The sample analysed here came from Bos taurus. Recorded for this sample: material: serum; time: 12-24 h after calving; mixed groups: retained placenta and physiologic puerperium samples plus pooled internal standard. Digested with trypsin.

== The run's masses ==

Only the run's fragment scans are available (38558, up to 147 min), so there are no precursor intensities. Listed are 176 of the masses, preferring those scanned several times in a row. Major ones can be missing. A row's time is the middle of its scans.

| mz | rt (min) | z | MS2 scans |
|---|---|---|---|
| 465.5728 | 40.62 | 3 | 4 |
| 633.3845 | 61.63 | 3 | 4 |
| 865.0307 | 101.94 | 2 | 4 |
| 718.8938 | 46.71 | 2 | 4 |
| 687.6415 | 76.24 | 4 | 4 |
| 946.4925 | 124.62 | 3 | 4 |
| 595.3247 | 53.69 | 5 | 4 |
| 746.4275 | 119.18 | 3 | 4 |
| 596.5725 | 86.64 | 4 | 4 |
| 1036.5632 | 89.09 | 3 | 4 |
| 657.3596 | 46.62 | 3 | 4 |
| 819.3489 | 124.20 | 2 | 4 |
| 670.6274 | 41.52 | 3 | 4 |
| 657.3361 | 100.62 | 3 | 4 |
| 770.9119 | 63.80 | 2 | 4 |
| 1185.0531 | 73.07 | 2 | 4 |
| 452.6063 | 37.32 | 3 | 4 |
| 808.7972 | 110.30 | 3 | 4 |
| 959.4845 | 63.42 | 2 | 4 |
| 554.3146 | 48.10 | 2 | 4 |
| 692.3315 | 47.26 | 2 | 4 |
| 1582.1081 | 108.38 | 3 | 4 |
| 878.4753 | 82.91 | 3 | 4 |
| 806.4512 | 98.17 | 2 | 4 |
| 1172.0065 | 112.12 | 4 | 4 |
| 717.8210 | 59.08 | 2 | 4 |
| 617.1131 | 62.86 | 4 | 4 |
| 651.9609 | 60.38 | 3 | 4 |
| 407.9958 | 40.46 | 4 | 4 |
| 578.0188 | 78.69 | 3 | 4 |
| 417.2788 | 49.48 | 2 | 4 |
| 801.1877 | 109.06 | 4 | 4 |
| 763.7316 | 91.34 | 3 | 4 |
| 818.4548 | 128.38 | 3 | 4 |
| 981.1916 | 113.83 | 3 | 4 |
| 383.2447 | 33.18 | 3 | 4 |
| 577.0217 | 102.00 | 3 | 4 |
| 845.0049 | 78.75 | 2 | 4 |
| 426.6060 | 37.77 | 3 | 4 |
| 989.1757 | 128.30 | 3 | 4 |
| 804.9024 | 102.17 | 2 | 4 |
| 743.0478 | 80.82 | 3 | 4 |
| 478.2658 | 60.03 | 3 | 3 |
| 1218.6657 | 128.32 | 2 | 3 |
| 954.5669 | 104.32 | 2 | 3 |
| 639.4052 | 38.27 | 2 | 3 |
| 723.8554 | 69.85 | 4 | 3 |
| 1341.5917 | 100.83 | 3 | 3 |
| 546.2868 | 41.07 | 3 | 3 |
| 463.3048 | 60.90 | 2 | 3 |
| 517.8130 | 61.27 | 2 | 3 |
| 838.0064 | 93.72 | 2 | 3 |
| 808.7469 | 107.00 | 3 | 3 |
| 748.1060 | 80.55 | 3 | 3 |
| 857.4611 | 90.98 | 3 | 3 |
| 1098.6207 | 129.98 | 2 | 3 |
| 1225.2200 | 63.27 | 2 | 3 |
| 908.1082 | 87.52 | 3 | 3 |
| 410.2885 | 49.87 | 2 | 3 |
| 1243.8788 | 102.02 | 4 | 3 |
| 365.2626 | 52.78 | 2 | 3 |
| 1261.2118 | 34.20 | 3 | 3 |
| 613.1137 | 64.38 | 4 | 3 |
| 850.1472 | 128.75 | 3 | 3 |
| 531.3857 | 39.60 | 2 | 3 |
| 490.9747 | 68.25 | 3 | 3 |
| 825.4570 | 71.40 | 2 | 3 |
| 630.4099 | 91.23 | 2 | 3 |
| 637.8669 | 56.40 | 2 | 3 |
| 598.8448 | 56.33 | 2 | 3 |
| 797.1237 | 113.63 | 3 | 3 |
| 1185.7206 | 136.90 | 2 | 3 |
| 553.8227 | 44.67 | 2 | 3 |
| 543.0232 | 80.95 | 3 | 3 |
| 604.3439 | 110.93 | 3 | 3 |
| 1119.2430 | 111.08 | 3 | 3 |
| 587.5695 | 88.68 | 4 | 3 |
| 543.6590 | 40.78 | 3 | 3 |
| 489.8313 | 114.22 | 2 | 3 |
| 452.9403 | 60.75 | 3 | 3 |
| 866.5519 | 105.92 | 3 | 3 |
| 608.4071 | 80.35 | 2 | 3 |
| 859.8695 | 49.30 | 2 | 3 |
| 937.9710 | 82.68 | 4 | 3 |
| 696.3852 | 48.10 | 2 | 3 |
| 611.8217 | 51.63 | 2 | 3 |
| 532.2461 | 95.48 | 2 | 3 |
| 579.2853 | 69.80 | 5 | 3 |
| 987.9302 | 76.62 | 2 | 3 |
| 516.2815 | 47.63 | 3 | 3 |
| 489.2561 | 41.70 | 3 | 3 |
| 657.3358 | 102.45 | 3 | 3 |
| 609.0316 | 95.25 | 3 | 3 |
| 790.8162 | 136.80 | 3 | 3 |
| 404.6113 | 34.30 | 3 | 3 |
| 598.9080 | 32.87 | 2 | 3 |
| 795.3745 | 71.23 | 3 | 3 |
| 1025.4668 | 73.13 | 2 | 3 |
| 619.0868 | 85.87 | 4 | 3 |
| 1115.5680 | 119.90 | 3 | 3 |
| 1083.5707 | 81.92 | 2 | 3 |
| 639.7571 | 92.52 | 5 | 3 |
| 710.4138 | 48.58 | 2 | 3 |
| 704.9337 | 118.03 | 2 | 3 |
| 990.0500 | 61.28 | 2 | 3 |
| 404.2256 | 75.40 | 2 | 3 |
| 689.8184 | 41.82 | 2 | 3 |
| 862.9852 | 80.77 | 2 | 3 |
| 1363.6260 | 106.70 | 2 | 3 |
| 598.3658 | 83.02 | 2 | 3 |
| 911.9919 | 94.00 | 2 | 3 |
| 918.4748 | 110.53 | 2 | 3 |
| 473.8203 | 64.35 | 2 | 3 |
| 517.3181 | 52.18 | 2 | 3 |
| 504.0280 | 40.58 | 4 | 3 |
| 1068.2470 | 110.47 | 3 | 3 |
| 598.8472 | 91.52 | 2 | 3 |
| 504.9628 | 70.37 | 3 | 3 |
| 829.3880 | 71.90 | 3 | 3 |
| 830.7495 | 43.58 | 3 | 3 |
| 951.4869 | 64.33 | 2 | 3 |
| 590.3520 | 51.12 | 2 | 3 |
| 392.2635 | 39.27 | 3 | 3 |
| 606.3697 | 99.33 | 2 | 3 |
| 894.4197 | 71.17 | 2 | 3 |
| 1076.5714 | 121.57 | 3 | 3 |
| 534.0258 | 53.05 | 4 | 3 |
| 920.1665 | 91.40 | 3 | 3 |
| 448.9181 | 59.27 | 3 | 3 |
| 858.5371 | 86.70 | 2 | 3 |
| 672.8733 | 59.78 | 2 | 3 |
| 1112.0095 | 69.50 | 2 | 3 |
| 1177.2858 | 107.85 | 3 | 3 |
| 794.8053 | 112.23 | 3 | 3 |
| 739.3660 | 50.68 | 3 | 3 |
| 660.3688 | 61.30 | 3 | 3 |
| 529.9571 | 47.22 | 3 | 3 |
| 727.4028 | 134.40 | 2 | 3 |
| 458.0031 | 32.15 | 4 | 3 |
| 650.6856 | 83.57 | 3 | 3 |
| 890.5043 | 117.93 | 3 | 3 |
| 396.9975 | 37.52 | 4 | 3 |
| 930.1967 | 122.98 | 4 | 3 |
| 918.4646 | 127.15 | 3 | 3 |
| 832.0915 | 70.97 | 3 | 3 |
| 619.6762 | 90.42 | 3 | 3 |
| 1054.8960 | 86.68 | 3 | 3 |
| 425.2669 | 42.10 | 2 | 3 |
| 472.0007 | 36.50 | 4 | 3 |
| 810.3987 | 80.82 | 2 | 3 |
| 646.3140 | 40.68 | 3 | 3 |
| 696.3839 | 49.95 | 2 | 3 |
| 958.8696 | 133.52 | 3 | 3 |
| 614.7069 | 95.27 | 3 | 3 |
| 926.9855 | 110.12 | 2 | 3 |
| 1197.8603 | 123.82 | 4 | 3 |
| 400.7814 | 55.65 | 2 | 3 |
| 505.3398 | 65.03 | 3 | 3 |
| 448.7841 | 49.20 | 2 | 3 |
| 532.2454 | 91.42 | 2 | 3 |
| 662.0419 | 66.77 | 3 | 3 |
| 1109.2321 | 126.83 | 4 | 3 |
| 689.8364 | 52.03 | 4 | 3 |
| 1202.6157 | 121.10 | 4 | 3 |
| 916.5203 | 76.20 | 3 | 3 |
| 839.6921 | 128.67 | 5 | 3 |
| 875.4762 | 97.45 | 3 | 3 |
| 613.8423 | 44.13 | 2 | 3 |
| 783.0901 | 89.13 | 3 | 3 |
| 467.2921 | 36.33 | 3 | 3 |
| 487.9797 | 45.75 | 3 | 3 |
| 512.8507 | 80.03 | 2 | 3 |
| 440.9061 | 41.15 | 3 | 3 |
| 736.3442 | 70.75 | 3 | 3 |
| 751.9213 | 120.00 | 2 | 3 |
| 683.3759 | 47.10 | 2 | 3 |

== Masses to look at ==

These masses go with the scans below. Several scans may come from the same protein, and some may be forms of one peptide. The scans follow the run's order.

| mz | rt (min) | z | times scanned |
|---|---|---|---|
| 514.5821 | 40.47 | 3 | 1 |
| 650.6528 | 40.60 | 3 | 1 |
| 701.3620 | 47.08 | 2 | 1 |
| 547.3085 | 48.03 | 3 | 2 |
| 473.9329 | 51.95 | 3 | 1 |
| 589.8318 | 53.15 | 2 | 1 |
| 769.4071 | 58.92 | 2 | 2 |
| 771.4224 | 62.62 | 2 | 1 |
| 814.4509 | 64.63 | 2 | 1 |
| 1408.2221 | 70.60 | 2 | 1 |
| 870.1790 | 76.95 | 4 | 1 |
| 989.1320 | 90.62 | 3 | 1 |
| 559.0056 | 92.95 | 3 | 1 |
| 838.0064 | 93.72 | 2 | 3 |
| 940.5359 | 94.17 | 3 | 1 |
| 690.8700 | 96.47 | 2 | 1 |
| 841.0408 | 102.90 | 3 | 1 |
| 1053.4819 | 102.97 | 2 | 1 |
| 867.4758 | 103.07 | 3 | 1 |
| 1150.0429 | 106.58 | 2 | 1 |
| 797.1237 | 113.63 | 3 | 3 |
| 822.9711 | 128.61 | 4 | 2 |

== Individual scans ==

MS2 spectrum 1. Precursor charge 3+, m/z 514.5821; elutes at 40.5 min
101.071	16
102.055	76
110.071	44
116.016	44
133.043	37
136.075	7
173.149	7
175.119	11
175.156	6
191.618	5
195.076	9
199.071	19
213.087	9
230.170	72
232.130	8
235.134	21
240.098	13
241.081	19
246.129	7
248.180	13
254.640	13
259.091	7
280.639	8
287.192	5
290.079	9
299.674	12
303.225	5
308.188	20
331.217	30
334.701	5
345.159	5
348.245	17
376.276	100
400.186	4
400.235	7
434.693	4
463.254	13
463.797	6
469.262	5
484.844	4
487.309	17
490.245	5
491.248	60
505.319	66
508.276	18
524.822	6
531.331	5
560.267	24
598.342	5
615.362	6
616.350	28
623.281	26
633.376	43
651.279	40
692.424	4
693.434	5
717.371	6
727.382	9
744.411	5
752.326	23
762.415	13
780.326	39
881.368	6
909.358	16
Rank 1: (+229.16)-TC(+57.02)C(+57.02)EEQEK(+229.16) - very high
Source protein: Afamin (AFM, G3MYZ3)
Peak assignments:
y1 376.276
y2 505.319
y3 633.376
y4 762.415
b1 331.217
b2 491.248
b3 651.279
b4 780.326
b5 909.358
y2-H2O 487.309
y3-H2O 615.362
y3-NH3 616.350
y3-H2O 2+ 308.188
y4-H2O 744.411
a1 303.225
a2 463.254
a3 623.281
a4 752.326
a5 881.368
internal EE-H2O 241.081
internal EE 259.091
internal C(+57.02)E 290.079
immonium Q 101.071
immonium E 102.055
immonium C(cam) 133.043
whole tag 230.170

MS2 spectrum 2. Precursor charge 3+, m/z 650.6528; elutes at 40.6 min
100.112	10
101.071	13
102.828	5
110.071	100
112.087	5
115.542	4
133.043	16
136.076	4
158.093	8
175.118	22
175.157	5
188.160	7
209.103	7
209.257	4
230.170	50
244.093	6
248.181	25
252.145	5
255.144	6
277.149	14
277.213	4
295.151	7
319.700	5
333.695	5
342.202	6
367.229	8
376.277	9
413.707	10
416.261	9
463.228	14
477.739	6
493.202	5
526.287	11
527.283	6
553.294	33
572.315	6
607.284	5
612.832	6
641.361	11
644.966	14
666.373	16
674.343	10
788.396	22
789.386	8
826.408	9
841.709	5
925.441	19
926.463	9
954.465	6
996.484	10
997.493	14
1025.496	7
Rank 1: (+229.16)-HADLC(+57.02)QAHNEELQR - very high
Source protein: Afamin (AFM, G3MYZ3)
Peak assignments:
y1 175.118
y3 416.261
y5 674.343
y6 788.396
y7 925.441
y7 2+ 463.228
y8 996.484
b1 367.229
b3 553.294
b3 2+ 277.149
b4 666.373
b4 2+ 333.695
b5 826.408
b5 2+ 413.707
b6 954.465
b6 2+ 477.739
b7 1025.496
y1-NH3 158.093
internal AH 209.103
internal NE 244.093
immonium Q 101.071
immonium H 110.071
immonium R-NH3 112.087
immonium C(cam) 133.043
whole tag 230.170

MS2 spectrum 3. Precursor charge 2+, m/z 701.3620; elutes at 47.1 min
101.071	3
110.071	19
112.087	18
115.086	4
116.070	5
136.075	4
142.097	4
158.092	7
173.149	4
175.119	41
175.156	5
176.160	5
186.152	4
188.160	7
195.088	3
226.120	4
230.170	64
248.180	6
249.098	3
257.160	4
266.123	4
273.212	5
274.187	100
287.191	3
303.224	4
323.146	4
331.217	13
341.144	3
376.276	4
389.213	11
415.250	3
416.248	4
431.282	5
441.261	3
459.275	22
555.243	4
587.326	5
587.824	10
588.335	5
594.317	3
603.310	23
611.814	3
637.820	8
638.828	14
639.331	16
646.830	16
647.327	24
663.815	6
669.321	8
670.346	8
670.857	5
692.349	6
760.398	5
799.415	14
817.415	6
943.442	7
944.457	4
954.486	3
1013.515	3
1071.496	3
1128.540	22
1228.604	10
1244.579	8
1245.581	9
Rank 1: (+229.16)-TQPQDVDDVR - very high
Source protein: Afamin (AFM, G3MYZ3)
Peak assignments:
y1 175.119
y2 274.187
y3 389.213
y5 603.310
y8 943.442
y9 1071.496
b1 331.217
b2 459.275
b5 799.415
b7 1013.515
b8 1128.540
y1-NH3 158.092
y2-NH3 257.160
b2-H2O 441.261
a1 303.224
a2 431.282
precursor-H2O 2+ 692.349
internal QP 226.120
internal PQD 341.144
internal PQDVD 555.243
immonium Q 101.071
immonium R-NH3 112.087
whole tag 230.170

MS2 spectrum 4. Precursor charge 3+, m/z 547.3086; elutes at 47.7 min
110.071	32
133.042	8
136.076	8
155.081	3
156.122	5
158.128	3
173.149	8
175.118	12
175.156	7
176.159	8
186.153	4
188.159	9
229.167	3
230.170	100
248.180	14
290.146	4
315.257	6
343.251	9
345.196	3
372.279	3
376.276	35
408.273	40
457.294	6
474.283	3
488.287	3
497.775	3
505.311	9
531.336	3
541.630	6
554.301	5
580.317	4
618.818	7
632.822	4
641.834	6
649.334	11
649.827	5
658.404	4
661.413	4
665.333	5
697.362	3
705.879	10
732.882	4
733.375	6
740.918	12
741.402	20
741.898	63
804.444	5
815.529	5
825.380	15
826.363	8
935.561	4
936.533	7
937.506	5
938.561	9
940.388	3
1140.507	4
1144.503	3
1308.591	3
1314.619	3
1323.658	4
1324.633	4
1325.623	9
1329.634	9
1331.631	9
Rank 1: (+229.16)-IK(+229.16)DC(+57.02)C(+57.02)EK(+229.16) - very high
Source protein: Afamin (AFM, G3MYZ3)
Peak assignments:
y1 376.276
y2 505.311
y4 825.380
y5 940.388
y6 2+ 649.334
b1 343.251
b3 815.529
b3 2+ 408.273
b4 2+ 488.287
b6 2+ 632.822
a1 315.257
precursor-NH3 3+ 541.630
immonium C(cam) 133.042
whole tag 230.170

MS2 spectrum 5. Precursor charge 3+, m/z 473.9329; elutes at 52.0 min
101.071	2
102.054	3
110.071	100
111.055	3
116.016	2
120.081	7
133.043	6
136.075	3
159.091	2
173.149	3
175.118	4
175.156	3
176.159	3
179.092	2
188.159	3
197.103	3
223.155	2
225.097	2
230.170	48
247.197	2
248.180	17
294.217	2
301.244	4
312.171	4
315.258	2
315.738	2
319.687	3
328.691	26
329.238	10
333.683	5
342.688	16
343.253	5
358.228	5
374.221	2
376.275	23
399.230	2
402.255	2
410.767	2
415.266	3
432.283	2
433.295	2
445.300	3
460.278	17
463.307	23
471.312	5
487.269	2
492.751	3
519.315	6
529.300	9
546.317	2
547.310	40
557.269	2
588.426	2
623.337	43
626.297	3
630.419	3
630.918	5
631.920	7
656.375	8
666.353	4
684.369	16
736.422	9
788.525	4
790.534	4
Rank 1: (+229.16)-VMSHIC(+57.02)SK(+229.16) - very high
Source protein: Afamin (AFM, G3MYZ3)
Peak assignments:
y1 376.275
y2 463.307
y3 623.337
y3 2+ 312.171
y4 736.422
b1 329.238
b2 460.278
b3 547.310
b4 684.369
b4 2+ 342.688
b5 2+ 399.230
y2-H2O 445.300
y2-H2O 2+ 223.155
b3-H2O 529.300
b4-H2O 666.353
b4-H2O 2+ 333.683
a1 301.244
a2 432.283
a3 519.315
a4 656.375
internal SH-CO 197.103
internal SH 225.097
immonium H 110.071
immonium C(cam) 133.043
whole tag 230.170

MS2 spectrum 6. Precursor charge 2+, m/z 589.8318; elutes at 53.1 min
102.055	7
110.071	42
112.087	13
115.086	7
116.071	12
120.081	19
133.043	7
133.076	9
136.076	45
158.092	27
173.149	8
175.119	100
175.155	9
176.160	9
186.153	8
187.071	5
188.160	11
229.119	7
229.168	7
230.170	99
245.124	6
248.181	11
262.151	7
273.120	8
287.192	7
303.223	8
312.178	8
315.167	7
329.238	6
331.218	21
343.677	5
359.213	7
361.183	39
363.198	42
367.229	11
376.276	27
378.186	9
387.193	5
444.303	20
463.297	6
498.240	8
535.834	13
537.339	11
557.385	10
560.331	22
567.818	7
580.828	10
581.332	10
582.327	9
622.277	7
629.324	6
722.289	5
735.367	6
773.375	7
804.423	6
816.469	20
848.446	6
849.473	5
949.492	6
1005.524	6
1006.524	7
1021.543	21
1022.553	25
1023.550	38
Rank 1: (+229.16)-TLISGDTSR - moderate
Peak assignments:
y1 175.119
y2 262.151
y3 363.198
y6 622.277
y7 735.367
y8 848.446
b1 331.218
b2 444.303
b3 557.385
b6 816.469
y1-NH3 158.092
y2-NH3 245.124
a1 303.223
precursor-H2O 2+ 580.828
immonium R-NH3 112.087
whole tag 230.170
precursor-H2O 2+ isotope 581.332

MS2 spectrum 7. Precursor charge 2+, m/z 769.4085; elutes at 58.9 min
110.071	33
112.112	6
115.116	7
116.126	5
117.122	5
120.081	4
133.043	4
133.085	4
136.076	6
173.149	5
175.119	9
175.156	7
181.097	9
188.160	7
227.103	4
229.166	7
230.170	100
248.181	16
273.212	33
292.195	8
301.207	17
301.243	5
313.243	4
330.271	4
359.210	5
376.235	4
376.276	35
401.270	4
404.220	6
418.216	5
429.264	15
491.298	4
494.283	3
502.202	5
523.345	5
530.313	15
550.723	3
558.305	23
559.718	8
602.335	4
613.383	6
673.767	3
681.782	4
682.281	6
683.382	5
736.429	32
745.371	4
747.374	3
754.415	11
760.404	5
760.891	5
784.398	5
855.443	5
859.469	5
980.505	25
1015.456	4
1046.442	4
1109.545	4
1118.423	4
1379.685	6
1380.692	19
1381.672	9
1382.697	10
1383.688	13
Rank 1: (+229.16)-AQEPEAC(+57.02)FK(+229.16) - very high
Source protein: Afamin (AFM, G3MYZ3)
Peak assignments:
y1 376.276
y2 523.345
y3 683.382
y4 754.415
y6 980.505
y7 1109.545
b1 301.207
b2 429.264
b3 558.305
b5 784.398
b6 855.443
b7 1015.456
a1 273.212
a2 401.270
a3 530.313
precursor-H2O 2+ 760.404
precursor-NH3 2+ 760.891
immonium F 120.081
immonium C(cam) 133.043
whole tag 230.170

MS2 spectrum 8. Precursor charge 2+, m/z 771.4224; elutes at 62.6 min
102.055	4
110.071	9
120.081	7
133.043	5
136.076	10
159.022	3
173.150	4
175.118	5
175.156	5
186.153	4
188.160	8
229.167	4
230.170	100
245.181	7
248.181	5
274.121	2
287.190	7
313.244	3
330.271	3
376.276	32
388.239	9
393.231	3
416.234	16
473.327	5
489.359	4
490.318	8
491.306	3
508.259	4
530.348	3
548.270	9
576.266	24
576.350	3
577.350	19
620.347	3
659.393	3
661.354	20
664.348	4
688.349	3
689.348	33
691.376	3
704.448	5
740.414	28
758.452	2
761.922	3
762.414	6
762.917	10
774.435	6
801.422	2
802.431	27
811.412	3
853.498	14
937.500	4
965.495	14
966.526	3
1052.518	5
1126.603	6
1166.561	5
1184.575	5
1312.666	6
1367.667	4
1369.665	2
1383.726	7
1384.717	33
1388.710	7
Rank 1: (+229.16)-GEC(+57.02)IIYSNK(+229.16) - very high
Source protein: Afamin (AFM, G3MYZ3)
Peak assignments:
y1 376.276
y2 490.318
y3 577.350
y4 740.414
y5 853.498
y7 1126.603
b1 287.190
b2 416.234
b3 576.266
b4 689.348
b5 802.431
b6 965.495
b7 1052.518
b8 1166.561
a2 388.239
a3 548.270
a4 661.354
a5 774.435
a6 937.500
precursor-H2O 2+ 762.414
precursor-NH3 2+ 762.917
internal C(+57.02)I 274.121
immonium E 102.055
immonium C(cam) 133.043
immonium Y 136.076
whole tag 230.170

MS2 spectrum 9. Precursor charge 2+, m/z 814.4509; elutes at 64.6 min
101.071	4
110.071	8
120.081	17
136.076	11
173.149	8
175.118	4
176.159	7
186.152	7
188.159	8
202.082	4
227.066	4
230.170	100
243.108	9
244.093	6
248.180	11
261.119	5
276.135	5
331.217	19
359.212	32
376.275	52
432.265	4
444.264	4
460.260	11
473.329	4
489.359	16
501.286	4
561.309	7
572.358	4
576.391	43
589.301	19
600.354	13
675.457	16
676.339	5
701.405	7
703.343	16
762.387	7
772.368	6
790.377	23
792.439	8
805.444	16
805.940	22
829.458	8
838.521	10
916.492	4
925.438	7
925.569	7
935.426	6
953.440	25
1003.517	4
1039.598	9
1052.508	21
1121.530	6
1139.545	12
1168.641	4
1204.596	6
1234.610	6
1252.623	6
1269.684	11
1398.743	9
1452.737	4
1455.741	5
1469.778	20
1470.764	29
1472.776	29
Rank 1: (+229.16)-ETENSYVSLK(+229.16) - very high
Source protein: Pentraxin family member (CRP, C4T8B4)
Peak assignments:
y1 376.275
y2 489.359
y3 576.391
y4 675.457
y5 838.521
y7 1039.598
y8 1168.641
y9 1269.684
b1 359.212
b2 460.260
b3 589.301
b4 703.343
b5 790.377
b6 953.440
b7 1052.508
b8 1139.545
b9 1252.623
b5-H2O 772.368
b6-H2O 935.426
b8-H2O 1121.530
b9-H2O 1234.610
a1 331.217
a2 432.265
a3 561.309
a5 762.387
precursor-H2O 2+ 805.444
precursor-NH3 2+ 805.940
internal NS 202.082
internal EN 244.093
immonium Y 136.076
whole tag 230.170

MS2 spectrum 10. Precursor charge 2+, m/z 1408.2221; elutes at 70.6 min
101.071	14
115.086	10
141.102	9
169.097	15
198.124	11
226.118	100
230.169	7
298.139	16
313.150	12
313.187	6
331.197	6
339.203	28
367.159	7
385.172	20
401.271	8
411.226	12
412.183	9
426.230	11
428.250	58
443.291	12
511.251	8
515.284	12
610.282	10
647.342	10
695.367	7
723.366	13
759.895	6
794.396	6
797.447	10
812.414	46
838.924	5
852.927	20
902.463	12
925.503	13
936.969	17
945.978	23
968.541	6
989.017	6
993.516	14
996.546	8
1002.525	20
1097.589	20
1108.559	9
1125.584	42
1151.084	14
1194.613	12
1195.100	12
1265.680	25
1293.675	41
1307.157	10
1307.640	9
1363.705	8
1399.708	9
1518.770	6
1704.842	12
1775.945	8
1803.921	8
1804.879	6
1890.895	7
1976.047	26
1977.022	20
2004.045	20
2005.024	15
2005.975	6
Rank 1: (+229.16)-GRPQEAGAEPAPQGEVSLPAESPQLA - very high
Source protein: Isoform LMW of Kininogen-2 (KNG2, P01045-2) (or a close relative)
Peak assignments:
y3 331.197
y4 428.250
y5 515.284
y8 812.414
b2 443.291
b5 797.447
b7 925.503
b8 996.546
b9 1125.584
b11 1293.675
b13 1518.770
b13 2+ 759.895
b15 1704.842
b15 2+ 852.927
b16 1803.921
b16 2+ 902.463
b17 2+ 945.978
b18 2004.045
b18 2+ 1002.525
b21 2+ 1151.084
b22 2+ 1194.613
b24 2+ 1307.157
b25 2+ 1363.705
y3-H2O 313.187
y4-NH3 411.226
y8-H2O 794.396
b9-NH3 1108.559
b17-H2O 2+ 936.969
b18-H2O 2+ 993.516
a8 968.541
a9 1097.589
a11 1265.680
a18 1976.047
precursor-NH3 2+ 1399.708
internal PA-CO 141.102
internal PA 169.097
internal PQ-CO 198.124
internal PQ 226.118
internal AEP 298.139
internal SPQ 313.150
internal PQL 339.203
internal PAES 385.172
internal PQGE 412.183
internal PQGEV 511.251
internal PAESPQ 610.282
immonium Q 101.071
whole tag 230.169

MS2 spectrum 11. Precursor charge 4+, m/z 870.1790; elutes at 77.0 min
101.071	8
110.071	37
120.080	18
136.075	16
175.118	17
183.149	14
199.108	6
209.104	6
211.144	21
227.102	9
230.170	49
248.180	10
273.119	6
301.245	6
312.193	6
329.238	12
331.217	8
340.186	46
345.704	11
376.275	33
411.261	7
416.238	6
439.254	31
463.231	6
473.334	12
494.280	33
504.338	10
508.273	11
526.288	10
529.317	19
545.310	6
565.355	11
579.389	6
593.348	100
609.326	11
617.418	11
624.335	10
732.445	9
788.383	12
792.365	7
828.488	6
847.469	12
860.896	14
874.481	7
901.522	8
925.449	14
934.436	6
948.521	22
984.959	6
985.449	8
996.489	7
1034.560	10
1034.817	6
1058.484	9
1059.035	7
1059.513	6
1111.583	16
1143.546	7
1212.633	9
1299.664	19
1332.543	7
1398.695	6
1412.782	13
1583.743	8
Rank 1: (+229.16)-TYVPPSTSQGLFTFHADLC(+57.02)QAHNEELQR via the M+2 peak - very high
Source protein: Afamin (AFM, G3MYZ3)
Peak assignments:
y1 175.118
y4 545.310
y6 788.383
y7 925.449
y7 2+ 463.231
y8 996.489
y13 1583.743
y13 2+ 792.365
y14 2+ 860.896
y15 2+ 934.436
y16 2+ 984.959
y17 2+ 1058.484
y19 2+ 1143.546
b1 331.217
b2 494.280
b3 593.348
b6 874.481
a3 565.355
internal SQG 273.119
immonium Q 101.071
immonium H 110.071
immonium F 120.080
immonium Y 136.075
whole tag 230.170

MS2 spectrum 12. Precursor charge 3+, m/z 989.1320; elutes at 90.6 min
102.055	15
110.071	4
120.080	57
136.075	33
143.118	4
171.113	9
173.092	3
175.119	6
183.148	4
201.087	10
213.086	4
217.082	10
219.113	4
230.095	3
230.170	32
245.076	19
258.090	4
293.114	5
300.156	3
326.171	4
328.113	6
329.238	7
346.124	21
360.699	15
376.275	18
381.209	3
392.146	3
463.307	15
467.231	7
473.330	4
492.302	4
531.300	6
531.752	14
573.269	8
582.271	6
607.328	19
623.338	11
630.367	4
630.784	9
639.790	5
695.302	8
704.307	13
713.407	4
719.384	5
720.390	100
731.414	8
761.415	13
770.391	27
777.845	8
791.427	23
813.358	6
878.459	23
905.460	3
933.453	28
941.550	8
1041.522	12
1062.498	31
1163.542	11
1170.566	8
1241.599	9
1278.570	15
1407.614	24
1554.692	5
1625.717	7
Rank 1: (+229.16)-VYDYYETDEFAVAEYSAPC(+57.02)SK(+229.16) - very high
Source protein: Alpha-2-macroglobulin (A2M, Q7SIH1)
Peak assignments:
y1 376.275
y2 463.307
y3 623.338
y4 720.390
y4 2+ 360.699
y5 791.427
y6 878.459
y7 1041.522
y8 1170.566
y9 1241.599
b1 329.238
b2 492.302
b3 607.328
b4 770.391
b5 933.453
b6 1062.498
b7 1163.542
b8 1278.570
b9 1407.614
b10 1554.692
b11 1625.717
a5 905.460
internal AV-CO 143.118
internal AV 171.113
internal AE-CO 173.092
internal AE 201.087
internal TD 217.082
internal FA 219.113
internal PC(+57.02)-CO 230.095
internal DE 245.076
internal PC(+57.02) 258.090
internal YE 293.114
internal VAE 300.156
internal ETD-H2O 328.113
internal ETD 346.124
internal DEF 392.146
immonium E 102.055
immonium F 120.080
immonium Y 136.075
whole tag 230.170

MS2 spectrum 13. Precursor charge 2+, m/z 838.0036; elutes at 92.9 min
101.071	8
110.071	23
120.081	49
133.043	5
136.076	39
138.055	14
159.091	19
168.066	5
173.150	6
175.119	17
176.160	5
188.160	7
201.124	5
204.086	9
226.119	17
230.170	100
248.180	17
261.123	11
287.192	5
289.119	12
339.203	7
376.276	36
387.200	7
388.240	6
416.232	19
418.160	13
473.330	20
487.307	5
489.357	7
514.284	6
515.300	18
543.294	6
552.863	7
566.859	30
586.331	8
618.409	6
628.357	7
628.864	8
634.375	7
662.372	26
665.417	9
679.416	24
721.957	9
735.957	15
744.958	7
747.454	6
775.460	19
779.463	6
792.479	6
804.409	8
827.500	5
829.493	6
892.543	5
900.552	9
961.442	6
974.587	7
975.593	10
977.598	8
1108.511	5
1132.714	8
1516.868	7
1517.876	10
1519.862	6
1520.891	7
Rank 1: (+229.16)-GEVFIK(+229.16)PQLW - very high
Source protein: Pentraxin family member (CRP, C4T8B4)
Peak assignments:
y4 543.294
y5 900.552
b1 287.192
b2 416.232
b3 515.300
b4 662.372
b5 775.460
b6 1132.714
b6 2+ 566.859
b8 2+ 679.416
b9 2+ 735.957
a2 388.240
a3 487.307
a4 634.375
precursor-NH3 2+ 829.493
internal PQL 339.203
immonium Q 101.071
immonium F 120.081
immonium W 159.091
whole tag 230.170

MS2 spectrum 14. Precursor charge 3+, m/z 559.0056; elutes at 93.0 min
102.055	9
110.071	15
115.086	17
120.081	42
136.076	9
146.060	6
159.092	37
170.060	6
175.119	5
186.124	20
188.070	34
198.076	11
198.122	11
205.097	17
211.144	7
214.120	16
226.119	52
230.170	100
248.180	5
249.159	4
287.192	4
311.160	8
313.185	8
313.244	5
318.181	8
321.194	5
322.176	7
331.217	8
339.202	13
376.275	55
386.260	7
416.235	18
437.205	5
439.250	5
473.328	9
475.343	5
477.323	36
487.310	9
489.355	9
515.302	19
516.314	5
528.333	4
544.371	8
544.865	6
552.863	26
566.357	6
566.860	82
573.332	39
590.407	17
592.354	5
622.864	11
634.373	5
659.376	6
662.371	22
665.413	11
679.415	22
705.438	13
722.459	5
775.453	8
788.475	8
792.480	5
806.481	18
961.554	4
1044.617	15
The same neutral mass as scan 13, at another charge and at about the same time. Shared peaks include that scan's b1, b2, b3, b4, b5, b6 2+ and b8 2+.
Rank 1: (+229.16)-GEVFIK(+229.16)PQLW - very high
Source protein: Pentraxin family member (CRP, C4T8B4)
Peak assignments:
y1 205.097
y2 318.181
b1 287.192
b2 416.235
b3 515.302
b4 662.371
b5 775.453
b6 2+ 566.860
b8 2+ 679.415
a3 487.310
a4 634.373
internal PQL 339.202
immonium E 102.055
immonium F 120.081
immonium W 159.092
whole tag 230.170

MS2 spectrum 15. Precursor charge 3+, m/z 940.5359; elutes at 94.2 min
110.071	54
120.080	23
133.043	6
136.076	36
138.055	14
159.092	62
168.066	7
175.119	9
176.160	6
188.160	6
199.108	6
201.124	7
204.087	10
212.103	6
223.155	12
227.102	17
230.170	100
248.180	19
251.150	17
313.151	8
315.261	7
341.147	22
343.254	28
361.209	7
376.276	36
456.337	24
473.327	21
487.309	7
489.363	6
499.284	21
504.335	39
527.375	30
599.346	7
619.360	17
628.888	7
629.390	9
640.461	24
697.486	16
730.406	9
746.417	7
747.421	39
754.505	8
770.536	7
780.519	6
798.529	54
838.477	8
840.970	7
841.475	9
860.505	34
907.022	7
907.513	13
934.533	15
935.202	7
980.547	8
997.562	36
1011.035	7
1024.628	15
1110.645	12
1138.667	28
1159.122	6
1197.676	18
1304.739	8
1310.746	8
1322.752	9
Rank 1: (+229.16)-LLALGTPENPSWLSIHLQDQK(+229.16) via the M+1 peak - very high
Source protein: Sex hormone-binding globulin (SHBG, F6PWN7)
Peak assignments:
y1 376.276
y2 504.335
y3 619.360
y4 747.421
y5 860.505
y6 997.562
y6 2+ 499.284
y7 1110.645
y8 1197.676
y8 2+ 599.346
y12 2+ 840.970
y15 2+ 1011.035
b1 343.254
b2 456.337
b3 527.375
b4 640.461
b5 697.486
b6 798.529
b8 1024.628
b9 1138.667
b11 1322.752
y2-NH3 487.309
y6-NH3 980.547
b6-H2O 780.519
b11-H2O 1304.739
a1 315.261
a6 770.536
precursor-NH3 3+ 934.533
internal TP 199.108
internal LS 201.124
internal NP 212.103
internal IH-CO 223.155
internal PE 227.102
internal IH 251.150
internal PEN 341.147
immonium H 110.071
immonium W 159.092
whole tag 230.170
y12 2+ isotope 841.475

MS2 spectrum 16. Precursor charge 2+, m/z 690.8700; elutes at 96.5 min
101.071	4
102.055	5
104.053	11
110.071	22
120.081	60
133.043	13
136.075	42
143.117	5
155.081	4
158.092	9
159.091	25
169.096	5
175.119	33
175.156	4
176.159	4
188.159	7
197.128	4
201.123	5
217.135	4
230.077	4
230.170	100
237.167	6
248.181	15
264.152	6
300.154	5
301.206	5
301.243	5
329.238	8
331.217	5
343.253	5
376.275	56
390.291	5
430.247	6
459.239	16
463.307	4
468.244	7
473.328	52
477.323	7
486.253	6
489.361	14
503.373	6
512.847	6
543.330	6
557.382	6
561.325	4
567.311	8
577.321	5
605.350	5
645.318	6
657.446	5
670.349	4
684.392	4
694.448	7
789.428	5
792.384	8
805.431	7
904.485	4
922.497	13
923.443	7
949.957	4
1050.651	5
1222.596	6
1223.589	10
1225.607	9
Rank 1: (+229.16)-NDWFMLGLR - very high
Source protein: Sex hormone-binding globulin (SHBG, F6PWN7)
Peak assignments:
y1 175.119
y7 922.497
b2 459.239
b3 645.318
b4 792.384
y1-NH3 158.092
immonium M 104.053
immonium F 120.081
immonium W 159.091
whole tag 230.170

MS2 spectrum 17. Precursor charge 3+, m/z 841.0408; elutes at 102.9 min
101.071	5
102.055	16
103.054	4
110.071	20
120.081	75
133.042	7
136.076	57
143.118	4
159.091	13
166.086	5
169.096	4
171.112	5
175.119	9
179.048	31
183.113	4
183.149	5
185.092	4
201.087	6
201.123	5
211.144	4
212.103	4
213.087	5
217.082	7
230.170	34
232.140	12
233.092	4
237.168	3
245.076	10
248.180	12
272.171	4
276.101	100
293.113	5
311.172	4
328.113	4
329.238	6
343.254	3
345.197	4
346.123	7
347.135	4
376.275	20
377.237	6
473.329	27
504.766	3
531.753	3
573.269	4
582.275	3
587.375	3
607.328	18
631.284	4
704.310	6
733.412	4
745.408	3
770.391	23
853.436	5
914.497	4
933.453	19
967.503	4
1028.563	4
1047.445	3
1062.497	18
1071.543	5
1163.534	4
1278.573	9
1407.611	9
Against scan 12, the neutral mass is about 444.27 Da lighter. The peaks in common include scan 12's b1, b3, b4, b5, b6, b7, b8 and b9.
Rank 1: (+229.16)-VYDYYETDEFAVAEYSAPC(+57.02) - very high
Source protein: Alpha-2-macroglobulin (A2M, Q7SIH1)
Peak assignments:
y1 179.048
y2 276.101
y3 347.135
b1 329.238
b3 607.328
b4 770.391
b5 933.453
b6 1062.497
b7 1163.534
b8 1278.573
b9 1407.611
internal AV-CO 143.118
internal AP 169.096
internal AV 171.112
internal AE 201.087
internal TD 217.082
internal DE 245.076
internal YE 293.113
internal ETD-H2O 328.113
internal ETD 346.123
immonium E 102.055
immonium F 120.081
immonium C(cam) 133.042
immonium Y 136.076
whole tag 230.170

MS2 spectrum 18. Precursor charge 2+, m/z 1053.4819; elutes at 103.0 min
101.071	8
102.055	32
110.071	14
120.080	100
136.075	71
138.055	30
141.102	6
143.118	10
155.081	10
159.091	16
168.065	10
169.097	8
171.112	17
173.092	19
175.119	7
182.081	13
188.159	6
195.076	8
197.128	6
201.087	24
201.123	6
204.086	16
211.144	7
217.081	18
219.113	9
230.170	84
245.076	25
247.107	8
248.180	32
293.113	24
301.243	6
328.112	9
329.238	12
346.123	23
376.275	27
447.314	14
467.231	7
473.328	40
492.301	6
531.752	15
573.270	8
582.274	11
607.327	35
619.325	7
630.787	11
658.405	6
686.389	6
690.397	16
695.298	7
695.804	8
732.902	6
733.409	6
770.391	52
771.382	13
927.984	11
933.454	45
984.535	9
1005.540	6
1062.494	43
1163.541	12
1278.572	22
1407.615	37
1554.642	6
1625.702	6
Compared with scan 17, this peptide measures about 415.15 Da lighter. Recurring here: that scan's b1, b3, b4, b5, b6, b7, b8 and b9.
Rank 1: (+229.16)-VYDYYETDEFAVAEY - high
Source protein: Alpha-2-macroglobulin (A2M, Q7SIH1)
Peak assignments:
y1 182.081
b1 329.238
b2 492.301
b3 607.327
b4 770.391
b5 933.454
b6 1062.494
b7 1163.541
b8 1278.572
b9 1407.615
y2-H2O 293.113
a1 301.243
internal AV-CO 143.118
internal AV 171.112
internal AE-CO 173.092
internal AE 201.087
internal TD 217.081
internal FA 219.113
internal DE 245.076
internal ETD-H2O 328.112
internal ETD 346.123
immonium E 102.055
immonium F 120.080
immonium Y 136.075
whole tag 230.170

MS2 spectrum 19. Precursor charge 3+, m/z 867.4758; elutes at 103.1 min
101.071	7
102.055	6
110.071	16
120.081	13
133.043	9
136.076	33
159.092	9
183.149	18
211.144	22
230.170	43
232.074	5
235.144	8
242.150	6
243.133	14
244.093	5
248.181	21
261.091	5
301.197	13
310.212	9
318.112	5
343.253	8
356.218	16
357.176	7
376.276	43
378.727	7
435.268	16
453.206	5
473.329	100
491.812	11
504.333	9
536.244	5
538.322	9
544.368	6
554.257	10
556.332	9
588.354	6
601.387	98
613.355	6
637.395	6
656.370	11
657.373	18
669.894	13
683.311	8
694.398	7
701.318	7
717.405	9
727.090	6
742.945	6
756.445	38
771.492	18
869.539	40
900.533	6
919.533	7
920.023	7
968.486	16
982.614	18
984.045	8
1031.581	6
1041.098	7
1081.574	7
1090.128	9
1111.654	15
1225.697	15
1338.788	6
Rank 1: (+229.16)-LANEVLLENIC(+57.02)AMEGLPQK(+229.16) - very high
Source protein: Afamin (AFM, G3MYZ3)
Peak assignments:
y1 376.276
y2 504.333
y3 601.387
y3 2+ 301.197
y5 771.492
y6 900.533
y7 1031.581
b1 343.253
b4 657.373
b5 756.445
b7 982.614
b8 1111.654
b9 1225.697
b10 1338.788
internal MEG 318.112
internal LLE 356.218
internal LEN 357.176
immonium Q 101.071
immonium E 102.055
immonium C(cam) 133.043
whole tag 230.170

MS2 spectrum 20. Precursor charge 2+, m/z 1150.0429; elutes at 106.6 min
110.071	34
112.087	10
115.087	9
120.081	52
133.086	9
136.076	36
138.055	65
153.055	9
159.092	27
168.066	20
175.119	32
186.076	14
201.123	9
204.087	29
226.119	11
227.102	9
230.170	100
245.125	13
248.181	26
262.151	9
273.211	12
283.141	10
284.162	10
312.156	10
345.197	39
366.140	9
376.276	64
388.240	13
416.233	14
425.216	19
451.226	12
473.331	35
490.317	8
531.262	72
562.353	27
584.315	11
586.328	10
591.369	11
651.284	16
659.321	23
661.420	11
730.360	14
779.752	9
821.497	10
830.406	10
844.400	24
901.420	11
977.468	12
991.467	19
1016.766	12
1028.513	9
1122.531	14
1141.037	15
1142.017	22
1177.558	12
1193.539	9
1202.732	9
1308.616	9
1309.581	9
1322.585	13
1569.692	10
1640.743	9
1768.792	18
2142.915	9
Rank 1: (+229.16)-DADQANFMAEFLYEYSR - high
Source protein: Afamin (AFM, G3MYZ3)
Peak assignments:
y1 175.119
y2 262.151
y3 425.216
y6 830.406
y7 977.468
y9 1177.558
y10 1308.616
y12 1569.692
y13 1640.743
y14 1768.792
b1 345.197
b2 416.233
b3 531.262
b4 659.321
b5 730.360
b6 844.400
b7 991.467
b8 1122.531
b9 1193.539
b10 1322.585
y2-NH3 245.125
a2 388.240
precursor-H2O 2+ 1141.037
immonium R-NH3 112.087
immonium F 120.081
immonium Y 136.076
whole tag 230.170

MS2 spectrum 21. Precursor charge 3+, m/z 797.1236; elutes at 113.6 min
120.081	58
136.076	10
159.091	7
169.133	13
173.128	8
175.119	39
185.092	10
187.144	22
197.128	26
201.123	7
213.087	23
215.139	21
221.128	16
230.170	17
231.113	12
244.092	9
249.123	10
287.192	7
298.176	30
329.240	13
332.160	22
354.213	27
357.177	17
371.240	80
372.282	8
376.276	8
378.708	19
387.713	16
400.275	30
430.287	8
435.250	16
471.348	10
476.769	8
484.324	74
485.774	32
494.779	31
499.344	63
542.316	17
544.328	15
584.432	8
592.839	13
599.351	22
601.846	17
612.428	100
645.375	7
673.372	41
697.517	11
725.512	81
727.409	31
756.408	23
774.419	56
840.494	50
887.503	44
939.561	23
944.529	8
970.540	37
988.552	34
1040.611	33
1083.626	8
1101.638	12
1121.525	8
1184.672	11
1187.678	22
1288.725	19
Rank 1: (+229.16)-VTNETLTLTFTVLQDIPVR - very high
Source protein: Alpha-2-macroglobulin (A2M, Q7SIH1)
Peak assignments:
y1 175.119
y3 371.240
y4 484.324
y5 599.351
y6 727.409
y7 840.494
y8 939.561
y9 1040.611
y10 1187.678
y11 1288.725
b1 329.240
b2 430.287
b3 544.328
b4 673.372
b5 774.419
b6 887.503
b7 988.552
b8 1101.638
y3-NH3 354.213
b5-H2O 756.408
b7-H2O 970.540
b8-H2O 1083.626
b9-H2O 1184.672
a4 645.375
internal PV-CO 169.133
internal TV-CO 173.128
internal TL-CO 187.144
internal PV 197.128
internal TV 201.123
internal TL 215.139
internal TF-CO 221.128
internal TF-H2O 231.113
internal NE 244.092
internal TF 249.123
internal LQD 357.177
immonium F 120.081
whole tag 230.170

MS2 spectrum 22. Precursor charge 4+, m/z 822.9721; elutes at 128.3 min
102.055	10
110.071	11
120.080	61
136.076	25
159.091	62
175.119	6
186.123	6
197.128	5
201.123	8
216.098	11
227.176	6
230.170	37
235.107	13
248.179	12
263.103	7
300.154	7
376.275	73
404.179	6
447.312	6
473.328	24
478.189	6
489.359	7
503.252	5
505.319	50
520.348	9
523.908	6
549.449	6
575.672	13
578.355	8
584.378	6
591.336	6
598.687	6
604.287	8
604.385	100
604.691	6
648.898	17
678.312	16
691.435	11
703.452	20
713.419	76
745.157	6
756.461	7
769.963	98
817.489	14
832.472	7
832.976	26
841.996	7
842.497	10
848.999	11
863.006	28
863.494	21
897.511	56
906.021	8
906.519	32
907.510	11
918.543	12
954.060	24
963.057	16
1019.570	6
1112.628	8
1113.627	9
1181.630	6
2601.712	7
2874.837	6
Rank 1: (+229.16)-LK(+229.16)PELAGEELWSLLADFTNVVEK(+229.16) - very high
Source protein: Afamin (AFM, G3MYZ3)
Peak assignments:
y1 376.275
y2 505.319
y3 604.385
y4 703.452
y5 817.489
y6 918.543
b5 2+ 520.348
b7 2+ 584.378
b8 2+ 648.898
b9 2+ 713.419
b10 2+ 769.963
b11 2+ 863.006
b12 2+ 906.519
b13 2+ 963.057
b16 2+ 1112.628
b12-H2O 2+ 897.511
b13-H2O 2+ 954.060
internal SL 201.123
internal TN 216.098
internal LL 227.176
internal DF-CO 235.107
internal DF 263.103
internal LAD 300.154
internal DFTN 478.189
immonium E 102.055
immonium F 120.080
immonium W 159.091
whole tag 230.170

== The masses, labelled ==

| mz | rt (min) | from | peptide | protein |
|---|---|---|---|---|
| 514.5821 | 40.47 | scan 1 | (+229.16)-TC(+57.02)C(+57.02)EEQEK(+229.16) | AFM |
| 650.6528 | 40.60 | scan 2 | (+229.16)-HADLC(+57.02)QAHNEELQR | AFM |
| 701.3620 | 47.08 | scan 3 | (+229.16)-TQPQDVDDVR | AFM |
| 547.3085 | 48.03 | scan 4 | (+229.16)-IK(+229.16)DC(+57.02)C(+57.02)EK(+229.16) | AFM |
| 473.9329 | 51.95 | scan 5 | (+229.16)-VMSHIC(+57.02)SK(+229.16) | AFM |
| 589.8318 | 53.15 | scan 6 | (+229.16)-TLISGDTSR (uncertain) | - |
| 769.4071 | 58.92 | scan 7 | (+229.16)-AQEPEAC(+57.02)FK(+229.16) | AFM |
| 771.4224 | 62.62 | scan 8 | (+229.16)-GEC(+57.02)IIYSNK(+229.16) | AFM |
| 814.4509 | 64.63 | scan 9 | (+229.16)-ETENSYVSLK(+229.16) | CRP |
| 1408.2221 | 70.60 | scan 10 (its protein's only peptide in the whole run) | (+229.16)-GRPQEAGAEPAPQGEVSLPAESPQLA | KNG2 (or a close relative) (rests on one peptide) |
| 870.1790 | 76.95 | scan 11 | (+229.16)-TYVPPSTSQGLFTFHADLC(+57.02)QAHNEELQR via the M+2 peak | AFM |
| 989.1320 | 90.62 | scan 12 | (+229.16)-VYDYYETDEFAVAEYSAPC(+57.02)SK(+229.16) | A2M |
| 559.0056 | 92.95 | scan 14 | (+229.16)-GEVFIK(+229.16)PQLW | CRP |
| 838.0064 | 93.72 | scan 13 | (+229.16)-GEVFIK(+229.16)PQLW | CRP |
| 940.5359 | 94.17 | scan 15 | (+229.16)-LLALGTPENPSWLSIHLQDQK(+229.16) via the M+1 peak | SHBG |
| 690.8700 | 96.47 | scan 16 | (+229.16)-NDWFMLGLR | SHBG |
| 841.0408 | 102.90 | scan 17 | (+229.16)-VYDYYETDEFAVAEYSAPC(+57.02) | A2M |
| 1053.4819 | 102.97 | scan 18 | (+229.16)-VYDYYETDEFAVAEY | A2M |
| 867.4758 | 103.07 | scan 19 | (+229.16)-LANEVLLENIC(+57.02)AMEGLPQK(+229.16) | AFM |
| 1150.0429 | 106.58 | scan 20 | (+229.16)-DADQANFMAEFLYEYSR | AFM |
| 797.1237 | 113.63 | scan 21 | (+229.16)-VTNETLTLTFTVLQDIPVR | A2M |
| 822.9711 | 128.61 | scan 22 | (+229.16)-LK(+229.16)PELAGEELWSLLADFTNVVEK(+229.16) | AFM |

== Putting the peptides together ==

- Scans 1, 2, 3, 4, 5, 7, 8, 11, 19, 20 and 22: 11 peptides of Afamin (AFM, G3MYZ3). These scans cover residues 24-33, 89-107, 191-198, 284-291, 299-305, 311-319, 344-360, 518-545, 557-579 and 583-591 of its 604 residues.
- Scans 9, 13 and 14: 2 peptides of Pentraxin family member (CRP, C4T8B4). These scans cover residues 33-42 and 215-224 of its 224 residues.
- Scans 12, 17, 18 and 21: 4 peptides of Alpha-2-macroglobulin (A2M, Q7SIH1). These scans cover residues 1458-1476 and 1485-1505 of its 1510 residues.
- Scans 15 and 16: 2 peptides of Sex hormone-binding globulin (SHBG, F6PWN7). These scans cover residues 116-124 and 288-308 of its 425 residues.